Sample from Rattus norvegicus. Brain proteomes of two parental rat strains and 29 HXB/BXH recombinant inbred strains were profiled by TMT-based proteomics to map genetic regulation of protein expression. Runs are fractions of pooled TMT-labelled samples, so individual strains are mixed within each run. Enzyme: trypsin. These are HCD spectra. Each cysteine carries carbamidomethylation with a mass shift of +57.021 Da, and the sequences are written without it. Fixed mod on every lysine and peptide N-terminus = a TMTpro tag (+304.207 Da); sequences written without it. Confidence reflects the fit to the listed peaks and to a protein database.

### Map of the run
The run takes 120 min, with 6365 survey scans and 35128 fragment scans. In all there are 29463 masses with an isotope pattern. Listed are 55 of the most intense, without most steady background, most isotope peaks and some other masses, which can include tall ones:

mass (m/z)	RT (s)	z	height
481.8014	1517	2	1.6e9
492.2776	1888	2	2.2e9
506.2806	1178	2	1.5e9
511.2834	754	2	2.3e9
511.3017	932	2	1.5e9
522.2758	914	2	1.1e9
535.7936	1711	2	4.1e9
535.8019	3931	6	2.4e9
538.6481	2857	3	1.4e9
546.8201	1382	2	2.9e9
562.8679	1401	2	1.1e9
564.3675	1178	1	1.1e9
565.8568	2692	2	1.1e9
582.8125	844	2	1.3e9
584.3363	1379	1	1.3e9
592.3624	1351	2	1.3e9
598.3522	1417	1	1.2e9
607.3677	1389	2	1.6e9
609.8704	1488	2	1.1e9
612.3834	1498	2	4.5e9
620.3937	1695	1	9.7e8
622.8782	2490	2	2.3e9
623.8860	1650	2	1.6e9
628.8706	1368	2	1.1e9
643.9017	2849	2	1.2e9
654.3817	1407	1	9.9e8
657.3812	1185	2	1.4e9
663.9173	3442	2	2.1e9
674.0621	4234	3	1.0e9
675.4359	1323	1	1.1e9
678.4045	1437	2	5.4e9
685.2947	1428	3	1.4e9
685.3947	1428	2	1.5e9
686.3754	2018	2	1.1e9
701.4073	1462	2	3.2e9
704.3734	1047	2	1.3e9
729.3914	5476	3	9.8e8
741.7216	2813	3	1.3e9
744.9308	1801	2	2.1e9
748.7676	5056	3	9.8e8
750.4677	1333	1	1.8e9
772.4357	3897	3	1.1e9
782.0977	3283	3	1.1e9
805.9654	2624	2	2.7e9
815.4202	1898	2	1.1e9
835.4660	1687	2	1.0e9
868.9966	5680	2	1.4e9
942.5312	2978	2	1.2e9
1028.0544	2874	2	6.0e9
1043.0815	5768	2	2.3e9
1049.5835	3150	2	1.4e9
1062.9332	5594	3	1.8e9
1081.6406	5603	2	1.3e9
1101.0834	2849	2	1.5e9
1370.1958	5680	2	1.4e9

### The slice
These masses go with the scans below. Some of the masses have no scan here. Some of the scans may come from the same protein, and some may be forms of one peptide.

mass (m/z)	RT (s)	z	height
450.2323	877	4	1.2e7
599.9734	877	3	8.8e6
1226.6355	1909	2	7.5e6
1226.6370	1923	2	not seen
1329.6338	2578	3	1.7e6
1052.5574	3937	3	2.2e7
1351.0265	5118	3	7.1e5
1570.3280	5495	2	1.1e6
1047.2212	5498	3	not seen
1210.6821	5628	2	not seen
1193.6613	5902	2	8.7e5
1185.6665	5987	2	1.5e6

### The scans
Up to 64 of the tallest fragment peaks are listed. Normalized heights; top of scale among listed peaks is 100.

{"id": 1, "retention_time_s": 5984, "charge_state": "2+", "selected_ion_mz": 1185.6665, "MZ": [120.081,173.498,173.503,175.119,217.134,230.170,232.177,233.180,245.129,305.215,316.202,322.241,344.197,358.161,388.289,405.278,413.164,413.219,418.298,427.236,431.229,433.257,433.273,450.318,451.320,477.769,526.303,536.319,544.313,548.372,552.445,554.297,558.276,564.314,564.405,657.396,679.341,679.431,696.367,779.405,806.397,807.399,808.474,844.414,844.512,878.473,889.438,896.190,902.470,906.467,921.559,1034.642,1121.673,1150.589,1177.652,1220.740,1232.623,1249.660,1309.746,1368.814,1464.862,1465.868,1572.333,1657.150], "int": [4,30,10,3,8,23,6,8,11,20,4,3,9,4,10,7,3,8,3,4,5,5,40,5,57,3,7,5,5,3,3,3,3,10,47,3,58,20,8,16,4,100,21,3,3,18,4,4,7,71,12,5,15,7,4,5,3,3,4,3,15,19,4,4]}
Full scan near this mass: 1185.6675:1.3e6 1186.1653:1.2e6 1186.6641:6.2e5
Assignment: QMDQVPFVSLIEDLK
Certainty: 99%
Protein: Kinectin 1 (Ktn1, A0A8I6A4W2)
Interpreted peaks: y1 at 451.320 | y2 at 564.405 | y3 at 679.431 | y4 at 808.474 | y5 at 921.559 | y6 at 1034.642 | y7 at 1121.673 | y8 at 1220.740 | y10 at 1464.862 | b1 at 433.273 | b2 at 564.314 | b3 at 679.341 | b4 at 807.399 | b5 at 906.467 | b7 at 1150.589 | b8 at 1249.660 | b5-NH3 at 889.438 | b8-NH3 at 1232.623 | a1 at 405.278 | a2 at 536.319 | a4 at 779.405 | a5 at 878.473 | int. PF-CO at 217.134 | int. PF at 245.129 | int. VPF at 344.197 | int. IED at 358.161 | int. PFVS at 431.229 | int. PFVSL at 544.313 | int. PFVSLI at 657.396 | F immonium at 120.081 | tag ion at 305.215 | y10+i at 1465.868

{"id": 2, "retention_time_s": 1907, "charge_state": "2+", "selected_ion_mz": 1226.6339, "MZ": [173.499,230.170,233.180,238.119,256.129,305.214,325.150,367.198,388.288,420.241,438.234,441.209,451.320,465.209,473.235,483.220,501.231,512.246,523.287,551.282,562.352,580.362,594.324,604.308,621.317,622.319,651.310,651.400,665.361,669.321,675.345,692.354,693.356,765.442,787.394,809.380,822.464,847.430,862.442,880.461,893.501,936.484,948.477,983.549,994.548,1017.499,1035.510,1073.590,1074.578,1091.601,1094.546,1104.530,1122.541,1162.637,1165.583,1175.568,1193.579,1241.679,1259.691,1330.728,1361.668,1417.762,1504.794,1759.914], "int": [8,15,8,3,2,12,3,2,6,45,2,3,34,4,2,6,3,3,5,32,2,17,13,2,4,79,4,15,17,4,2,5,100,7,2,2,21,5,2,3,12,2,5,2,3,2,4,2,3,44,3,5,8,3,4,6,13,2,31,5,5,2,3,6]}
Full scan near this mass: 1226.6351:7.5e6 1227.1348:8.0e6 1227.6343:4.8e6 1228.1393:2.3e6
Assignment: DMAAPGTSSAPAPTAGNAEK
Certainty: 99%
Protein: Probable ATP-dependent RNA helicase DDX46 (Ddx46, Q62780)
Interpreted peaks: y1 at 451.320 | y2 at 580.362 | y3 at 651.400 | y4 at 765.442 | y5 at 822.464 | y6 at 893.501 | y7 at 994.548 | y8 at 1091.601 | y9 at 1162.637 | y10 at 1259.691 | y11 at 1330.728 | y12 at 1417.762 | y13 at 1504.794 | y16 at 1759.914 | y16^2 at 880.461 | b1 at 420.241 | b2 at 551.282 | b3 at 622.319 | b4 at 693.356 | b6 at 847.430 | b7 at 948.477 | b8 at 1035.510 | b9 at 1122.541 | b10 at 1193.579 | b12 at 1361.668 | y2-H2O at 562.352 | y8-H2O at 1073.590 | y8-NH3 at 1074.578 | y10-H2O at 1241.679 | b3-H2O at 604.308 | b4-H2O at 675.345 | b8-H2O at 1017.499 | b9-H2O at 1104.530 | b10-H2O at 1175.568 | a2 at 523.287 | a3 at 594.324 | a4 at 665.361 | a9 at 1094.546 | a10 at 1165.583 | int. PGT-H2O at 238.119 | int. PGT at 256.129 | int. PAPT at 367.198 | int. PAPTA at 438.234 | int. PTAGN at 441.209 | int. PGTSSA at 501.231 | int. PTAGNA at 512.246 | tag ion at 305.214

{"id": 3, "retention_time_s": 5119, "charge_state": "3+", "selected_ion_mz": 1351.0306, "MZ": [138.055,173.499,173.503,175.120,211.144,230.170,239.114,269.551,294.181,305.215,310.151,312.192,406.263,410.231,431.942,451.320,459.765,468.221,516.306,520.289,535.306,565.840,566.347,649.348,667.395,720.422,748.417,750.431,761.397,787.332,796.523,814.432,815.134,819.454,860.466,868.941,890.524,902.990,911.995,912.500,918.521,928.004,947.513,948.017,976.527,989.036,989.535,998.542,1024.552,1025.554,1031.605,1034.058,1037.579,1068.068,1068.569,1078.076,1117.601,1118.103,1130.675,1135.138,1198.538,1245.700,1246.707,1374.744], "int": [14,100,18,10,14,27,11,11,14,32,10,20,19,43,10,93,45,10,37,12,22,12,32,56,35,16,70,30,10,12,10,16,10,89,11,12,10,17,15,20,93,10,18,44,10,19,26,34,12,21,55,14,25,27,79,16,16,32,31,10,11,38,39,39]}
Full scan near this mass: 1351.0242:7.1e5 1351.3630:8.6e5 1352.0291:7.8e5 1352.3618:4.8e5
Assignment: TENVAVLVDEPLTHATASVPSVDNADSSLM(ox)TDK
Certainty: 99%
Protein: Kinectin 1 (Ktn1, A0A8I6A4W2)
Interpreted peaks: y1 at 451.320 | y2 at 566.347 | y3 at 667.395 | y4 at 814.432 | b1 at 406.263 | b2 at 535.306 | b3 at 649.348 | b4 at 748.417 | b5 at 819.454 | b6 at 918.521 | b7 at 1031.605 | b8 at 1130.675 | b9 at 1245.700 | b10 at 1374.744 | b14^2 at 911.995 | b15^2 at 947.513 | y4-CH4SO at 750.431 | y7-CH4SO at 1037.579 | b14-H2O^2 at 902.990 | b16-H2O^2 at 989.036 | b16-NH3^2 at 989.535 | b17-H2O^2 at 1024.552 | b18-H2O^2 at 1068.068 | b18-NH3^2 at 1068.569 | b19-H2O^2 at 1117.601 | b19-NH3^2 at 1118.103 | a4 at 720.422 | a6 at 890.524 | int. PL at 211.144 | int. TH at 239.114 | int. PLT-H2O at 294.181 | int. THA at 310.151 | int. PLT at 312.192 | int. PLTHA at 520.289 | tag ion at 305.215 | b14^2+i at 912.500 | b9+i at 1246.707

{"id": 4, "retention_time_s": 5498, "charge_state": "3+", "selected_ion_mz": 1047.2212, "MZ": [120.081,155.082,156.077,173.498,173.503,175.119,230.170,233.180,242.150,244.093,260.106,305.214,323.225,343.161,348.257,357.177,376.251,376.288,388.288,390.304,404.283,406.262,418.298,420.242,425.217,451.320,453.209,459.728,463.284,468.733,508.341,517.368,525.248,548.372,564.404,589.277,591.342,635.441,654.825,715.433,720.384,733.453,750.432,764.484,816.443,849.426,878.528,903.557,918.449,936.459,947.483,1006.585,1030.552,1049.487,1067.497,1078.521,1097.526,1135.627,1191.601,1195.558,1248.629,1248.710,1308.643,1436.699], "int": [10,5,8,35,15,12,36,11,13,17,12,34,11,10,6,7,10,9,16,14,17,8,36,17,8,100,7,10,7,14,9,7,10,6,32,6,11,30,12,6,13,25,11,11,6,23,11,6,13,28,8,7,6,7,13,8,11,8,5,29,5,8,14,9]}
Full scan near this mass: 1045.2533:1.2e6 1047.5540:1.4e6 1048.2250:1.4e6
Assignment: ASQEESMQIQVQDILEQNEALK
Certainty: 99%
Protein: Kinectin 1 (Ktn1, A0A8I6A4W2)
Interpreted peaks: y1 at 451.320 | y2 at 564.404 | y3 at 635.441 | y4 at 764.484 | y5 at 878.528 | y6 at 1006.585 | y7 at 1135.627 | y8 at 1248.710 | b1 at 376.251 | b2 at 463.284 | b3 at 591.342 | b4 at 720.384 | b5 at 849.426 | b6 at 936.459 | b7 at 1067.497 | b8 at 1195.558 | b9 at 1308.643 | b10 at 1436.699 | b6-H2O at 918.449 | b7-H2O at 1049.487 | a1 at 348.257 | int. QI at 242.150 | int. QD at 244.093 | int. MQ at 260.106 | int. VQD at 343.161 | int. QDI at 357.177 | tag ion at 305.214

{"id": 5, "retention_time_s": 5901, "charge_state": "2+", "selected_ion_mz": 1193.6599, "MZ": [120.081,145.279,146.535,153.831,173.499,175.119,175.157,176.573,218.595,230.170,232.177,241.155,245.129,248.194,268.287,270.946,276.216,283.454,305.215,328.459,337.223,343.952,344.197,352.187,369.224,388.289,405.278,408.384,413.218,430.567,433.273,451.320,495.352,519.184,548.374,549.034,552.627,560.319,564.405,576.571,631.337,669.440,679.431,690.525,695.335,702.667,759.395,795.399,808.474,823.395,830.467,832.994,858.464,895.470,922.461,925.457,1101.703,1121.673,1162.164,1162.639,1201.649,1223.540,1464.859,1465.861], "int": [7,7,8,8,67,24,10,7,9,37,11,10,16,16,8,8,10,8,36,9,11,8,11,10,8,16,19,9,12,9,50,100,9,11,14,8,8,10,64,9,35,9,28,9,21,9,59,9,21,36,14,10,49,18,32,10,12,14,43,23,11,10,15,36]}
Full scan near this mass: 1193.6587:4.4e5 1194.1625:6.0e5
Against scan 1, the neutral mass is about 15.99 Da heavier. Recurring here: that scan's b1, y1, y2, y3, y4, y7 and y10. Moved by the same mass: scan 1's b3 to 695.335, b4 to 823.395, b5 to 922.461.
Assignment: QM(ox)DQVPFVSLIEDLK
Certainty: 99%
Protein: Kinectin 1 (Ktn1, A0A8I6A4W2)
Interpreted peaks: y1 at 451.320 | y2 at 564.405 | y3 at 679.431 | y4 at 808.474 | y7 at 1121.673 | y10 at 1464.859 | b1 at 433.273 | b3 at 695.335 | b4 at 823.395 | b5 at 922.461 | b3-CH4SO at 631.337 | b4-CH4SO at 759.395 | b5-CH4SO at 858.464 | b8-CH4SO at 1201.649 | a1 at 405.278 | a4 at 795.399 | int. VPF at 344.197 | F immonium at 120.081 | tag ion at 305.215

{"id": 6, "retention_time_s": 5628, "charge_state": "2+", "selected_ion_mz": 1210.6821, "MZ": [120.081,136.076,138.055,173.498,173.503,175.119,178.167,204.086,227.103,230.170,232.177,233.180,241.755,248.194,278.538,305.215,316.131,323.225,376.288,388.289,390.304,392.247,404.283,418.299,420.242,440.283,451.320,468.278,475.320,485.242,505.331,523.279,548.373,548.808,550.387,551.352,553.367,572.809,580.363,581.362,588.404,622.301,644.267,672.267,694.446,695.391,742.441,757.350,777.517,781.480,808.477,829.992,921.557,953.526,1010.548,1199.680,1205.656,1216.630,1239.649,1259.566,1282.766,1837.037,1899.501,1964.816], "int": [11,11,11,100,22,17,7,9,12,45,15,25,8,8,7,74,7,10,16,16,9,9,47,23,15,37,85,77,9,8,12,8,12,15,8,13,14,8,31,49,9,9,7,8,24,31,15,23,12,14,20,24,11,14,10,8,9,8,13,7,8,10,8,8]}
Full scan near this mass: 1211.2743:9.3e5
Assignment: YILSGDGAGTLFIIDEK
Certainty: 99%
Protein: Cadherin 10 (Cdh10, F1LR98)
Interpreted peaks: y1 at 451.320 | y2 at 580.363 | y3 at 695.391 | y4 at 808.477 | y5 at 921.557 | y8 at 1282.766 | b1 at 468.278 | b2 at 581.362 | b3 at 694.446 | b4 at 781.480 | b6 at 953.526 | b7 at 1010.548 | b10 at 1239.649 | a1 at 440.283 | a2 at 553.367 | F immonium at 120.081 | Y immonium at 136.076 | tag ion at 305.215

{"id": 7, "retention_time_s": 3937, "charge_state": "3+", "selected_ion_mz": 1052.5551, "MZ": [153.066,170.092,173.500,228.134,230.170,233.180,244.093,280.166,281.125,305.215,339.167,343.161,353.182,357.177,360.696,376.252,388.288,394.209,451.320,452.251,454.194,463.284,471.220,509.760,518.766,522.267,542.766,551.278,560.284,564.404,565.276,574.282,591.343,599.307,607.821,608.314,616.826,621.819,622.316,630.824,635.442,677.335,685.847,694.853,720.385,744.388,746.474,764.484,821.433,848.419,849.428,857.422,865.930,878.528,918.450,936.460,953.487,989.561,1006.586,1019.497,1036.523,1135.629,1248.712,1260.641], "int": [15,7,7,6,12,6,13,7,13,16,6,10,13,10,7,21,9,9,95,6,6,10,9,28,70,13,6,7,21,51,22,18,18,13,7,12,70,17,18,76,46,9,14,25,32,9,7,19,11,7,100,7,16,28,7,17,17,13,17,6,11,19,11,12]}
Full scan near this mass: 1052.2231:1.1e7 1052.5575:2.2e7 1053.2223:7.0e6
Against scan 4, this peptide measures about 16.00 Da heavier. Recurring here: that scan's y1, y2, y3, y4, y5, y6, y7 and y8.
Assignment: ASQEESM(ox)QIQVQDILEQNEALK
Certainty: 99%
Protein: Kinectin 1 (Ktn1, A0A8I6A4W2)
Interpreted peaks: y1 at 451.320 | y2 at 564.404 | y3 at 635.442 | y4 at 764.484 | y5 at 878.528 | y6 at 1006.586 | y7 at 1135.629 | y8 at 1248.712 | b1 at 376.252 | b2 at 463.284 | b3 at 591.343 | b4 at 720.385 | b5 at 849.428 | b6 at 936.460 | y4-H2O at 746.474 | y6-NH3 at 989.561 | b6-H2O at 918.450 | b7-CH4SO at 1019.497 | b9-CH4SO at 1260.641 | a5 at 821.433 | int. QV at 228.134 | int. QD at 244.093 | int. VQD at 343.161 | int. QDI at 357.177 | int. QVQD at 471.220 | tag ion at 305.215

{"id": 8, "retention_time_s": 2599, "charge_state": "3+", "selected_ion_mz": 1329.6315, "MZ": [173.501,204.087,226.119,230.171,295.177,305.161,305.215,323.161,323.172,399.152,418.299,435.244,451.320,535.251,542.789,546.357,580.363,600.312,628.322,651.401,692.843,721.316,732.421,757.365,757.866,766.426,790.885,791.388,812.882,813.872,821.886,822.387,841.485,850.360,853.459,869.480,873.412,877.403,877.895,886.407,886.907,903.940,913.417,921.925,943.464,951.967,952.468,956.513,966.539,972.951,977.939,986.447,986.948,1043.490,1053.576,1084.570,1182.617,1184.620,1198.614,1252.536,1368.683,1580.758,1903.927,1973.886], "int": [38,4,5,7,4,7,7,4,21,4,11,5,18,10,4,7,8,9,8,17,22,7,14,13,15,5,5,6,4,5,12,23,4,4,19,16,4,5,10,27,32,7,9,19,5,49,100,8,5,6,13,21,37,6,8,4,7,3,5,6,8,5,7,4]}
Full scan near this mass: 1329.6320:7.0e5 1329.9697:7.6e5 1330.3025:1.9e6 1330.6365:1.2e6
Assignment: LQGEHSQNGEEEEAEIPPQPDGEESISDAEK
Certainty: 99%
Protein: RILP-like protein 1 (Rilpl1, D3ZUQ0)
Interpreted peaks: y1 at 451.320 | y2 at 580.363 | y3 at 651.401 | y4 at 766.426 | y5 at 853.459 | y6 at 966.539 | y7 at 1053.576 | y8 at 1182.617 | y10 at 1368.683 | y12 at 1580.758 | y12^2 at 790.885 | y15^2 at 951.967 | b1 at 418.299 | b2 at 546.357 | b4 at 732.421 | b5 at 869.480 | b5^2 at 435.244 | b6 at 956.513 | b7 at 1084.570 | b7^2 at 542.789 | b8 at 1198.614 | b9^2 at 628.322 | b10^2 at 692.843 | b11^2 at 757.365 | b12^2 at 821.886 | b13^2 at 886.407 | b14^2 at 921.925 | b15^2 at 986.447 | b12-H2O^2 at 812.882 | b13-H2O^2 at 877.403 | b13-NH3^2 at 877.895 | b14-NH3^2 at 913.417 | b15-NH3^2 at 977.939 | a5 at 841.485 | int. PQ at 226.119 | int. PPQ at 323.172 | int. PDGE at 399.152 | int. PPQPD at 535.251 | tag ion at 305.215 | b11^2+i at 757.866 | y12^2+i at 791.388 | b12^2+i at 822.387 | b13^2+i at 886.907 | y15^2+i at 952.468 | b15^2+i at 986.948

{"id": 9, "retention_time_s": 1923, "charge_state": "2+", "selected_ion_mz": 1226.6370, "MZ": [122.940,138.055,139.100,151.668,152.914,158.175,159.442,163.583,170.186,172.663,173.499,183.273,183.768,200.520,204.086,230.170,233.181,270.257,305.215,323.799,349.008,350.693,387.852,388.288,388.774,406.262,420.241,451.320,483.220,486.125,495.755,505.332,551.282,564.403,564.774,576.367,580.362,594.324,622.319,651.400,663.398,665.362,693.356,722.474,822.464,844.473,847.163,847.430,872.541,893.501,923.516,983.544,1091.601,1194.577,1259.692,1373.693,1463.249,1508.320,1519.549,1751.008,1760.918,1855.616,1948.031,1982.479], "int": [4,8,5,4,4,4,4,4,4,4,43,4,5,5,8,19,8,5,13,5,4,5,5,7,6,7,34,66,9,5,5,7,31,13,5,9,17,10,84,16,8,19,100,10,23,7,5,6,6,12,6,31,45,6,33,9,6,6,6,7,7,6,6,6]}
Same precursor as scan 2 and at about the same time. The peaks in common include that scan's b6, y1, y2, y3, y5, y6, y8 and y10.
Assignment: DMAAPGTSSAPAPTAGNAEK
Certainty: 99%
Protein: Probable ATP-dependent RNA helicase DDX46 (Ddx46, Q62780)
Interpreted peaks: y1 at 451.320 | y2 at 580.362 | y3 at 651.400 | y5 at 822.464 | y6 at 893.501 | y8 at 1091.601 | y10 at 1259.692 | b1 at 420.241 | b2 at 551.282 | b3 at 622.319 | b4 at 693.356 | b6 at 847.430 | a3 at 594.324 | a4 at 665.362 | tag ion at 305.215

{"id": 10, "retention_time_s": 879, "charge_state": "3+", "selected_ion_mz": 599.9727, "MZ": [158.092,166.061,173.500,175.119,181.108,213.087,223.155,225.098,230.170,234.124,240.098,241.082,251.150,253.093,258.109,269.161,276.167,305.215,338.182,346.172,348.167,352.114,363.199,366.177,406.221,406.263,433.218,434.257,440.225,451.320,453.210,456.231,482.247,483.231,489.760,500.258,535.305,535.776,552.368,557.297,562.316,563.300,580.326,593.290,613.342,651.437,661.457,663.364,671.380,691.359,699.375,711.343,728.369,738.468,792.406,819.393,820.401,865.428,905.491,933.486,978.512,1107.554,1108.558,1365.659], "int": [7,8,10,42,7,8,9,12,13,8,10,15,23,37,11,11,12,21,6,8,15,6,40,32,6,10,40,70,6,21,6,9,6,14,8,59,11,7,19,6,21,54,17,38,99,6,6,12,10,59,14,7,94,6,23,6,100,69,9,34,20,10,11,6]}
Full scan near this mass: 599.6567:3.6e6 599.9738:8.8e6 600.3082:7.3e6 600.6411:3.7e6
Assignment: EEQELHDIHSTR
Certainty: 99%
Protein: Neuronal membrane glycoprotein M6-a (Gpm6a, Q812E9)
Interpreted peaks: y1 at 175.119 | y2 at 276.167 | y3 at 363.199 | y4 at 500.258 | y5 at 613.342 | y6 at 728.369 | y7 at 865.428 | y7^2 at 433.218 | y8 at 978.512 | y8^2 at 489.760 | y9 at 1107.554 | b1 at 434.257 | b2 at 563.300 | b3 at 691.359 | b4 at 820.401 | b5 at 933.486 | b6^2 at 535.776 | b7^2 at 593.290 | y1-NH3 at 158.092 | y3-NH3 at 346.172 | y4-H2O at 482.247 | y4-NH3 at 483.231 | y6-NH3 at 711.343 | a1 at 406.263 | a2 at 535.305 | a3 at 663.364 | a4 at 792.406 | a5 at 905.491 | int. LH-CO at 223.155 | int. HS at 225.098 | int. EQ-H2O at 240.098 | int. LH at 251.150 | int. HD at 253.093 | int. EQ at 258.109 | int. IHS at 338.182 | int. LHD at 366.177 | int. DIHS at 453.210 | tag ion at 305.215 | y9+i at 1108.558

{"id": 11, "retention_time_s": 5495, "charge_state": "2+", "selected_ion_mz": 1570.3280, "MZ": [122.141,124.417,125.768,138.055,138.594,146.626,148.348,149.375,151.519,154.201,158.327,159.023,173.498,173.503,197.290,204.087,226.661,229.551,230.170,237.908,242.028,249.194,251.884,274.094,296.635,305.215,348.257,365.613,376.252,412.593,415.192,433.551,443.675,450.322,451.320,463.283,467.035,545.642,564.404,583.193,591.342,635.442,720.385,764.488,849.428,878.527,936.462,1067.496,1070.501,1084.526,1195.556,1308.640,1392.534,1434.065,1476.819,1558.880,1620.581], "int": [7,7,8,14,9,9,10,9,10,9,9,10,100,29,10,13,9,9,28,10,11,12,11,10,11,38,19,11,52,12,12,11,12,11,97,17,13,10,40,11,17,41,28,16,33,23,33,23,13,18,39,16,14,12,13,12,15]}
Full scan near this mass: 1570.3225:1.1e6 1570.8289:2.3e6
Same neutral mass as scan 4, in a different charge state and at about the same time. Recurring here: that scan's b7, b8, b9, y1, y2, y3, y4 and y5.
Assignment: ASQEESMQIQVQDILEQNEALK
Certainty: 99%
Protein: Kinectin 1 (Ktn1, A0A8I6A4W2)
Interpreted peaks: y1 at 451.320 | y2 at 564.404 | y3 at 635.442 | y4 at 764.488 | y5 at 878.527 | y10 at 1476.819 | b1 at 376.252 | b2 at 463.283 | b3 at 591.342 | b4 at 720.385 | b5 at 849.428 | b6 at 936.462 | b7 at 1067.496 | b8 at 1195.556 | b9 at 1308.640 | a1 at 348.257 | tag ion at 305.215

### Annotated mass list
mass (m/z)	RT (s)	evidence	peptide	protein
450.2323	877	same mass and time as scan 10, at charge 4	EEQELHDIHSTR	Gpm6a
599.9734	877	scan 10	EEQELHDIHSTR	Gpm6a
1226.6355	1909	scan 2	DMAAPGTSSAPAPTAGNAEK	Ddx46
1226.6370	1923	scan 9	DMAAPGTSSAPAPTAGNAEK	Ddx46
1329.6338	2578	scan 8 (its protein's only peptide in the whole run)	LQGEHSQNGEEEEAEIPPQPDGEESISDAEK	Rilpl1 (rests on one peptide)
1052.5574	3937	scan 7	ASQEESM(ox)QIQVQDILEQNEALK	Ktn1
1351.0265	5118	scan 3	TENVAVLVDEPLTHATASVPSVDNADSSLM(ox)TDK	Ktn1
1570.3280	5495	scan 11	ASQEESMQIQVQDILEQNEALK	Ktn1
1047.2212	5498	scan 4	ASQEESMQIQVQDILEQNEALK	Ktn1
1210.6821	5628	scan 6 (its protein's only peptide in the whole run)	YILSGDGAGTLFIIDEK	Cdh10 (rests on one peptide)
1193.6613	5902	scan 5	QM(ox)DQVPFVSLIEDLK	Ktn1
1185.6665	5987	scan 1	QMDQVPFVSLIEDLK	Ktn1

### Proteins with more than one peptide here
- Scans 1, 3, 4, 5, 7 and 11: 3 peptides of Kinectin 1 (Ktn1, A0A8I6A4W2). These scans cover residues 218-250, 563-584 and 788-802 of its 1325 residues.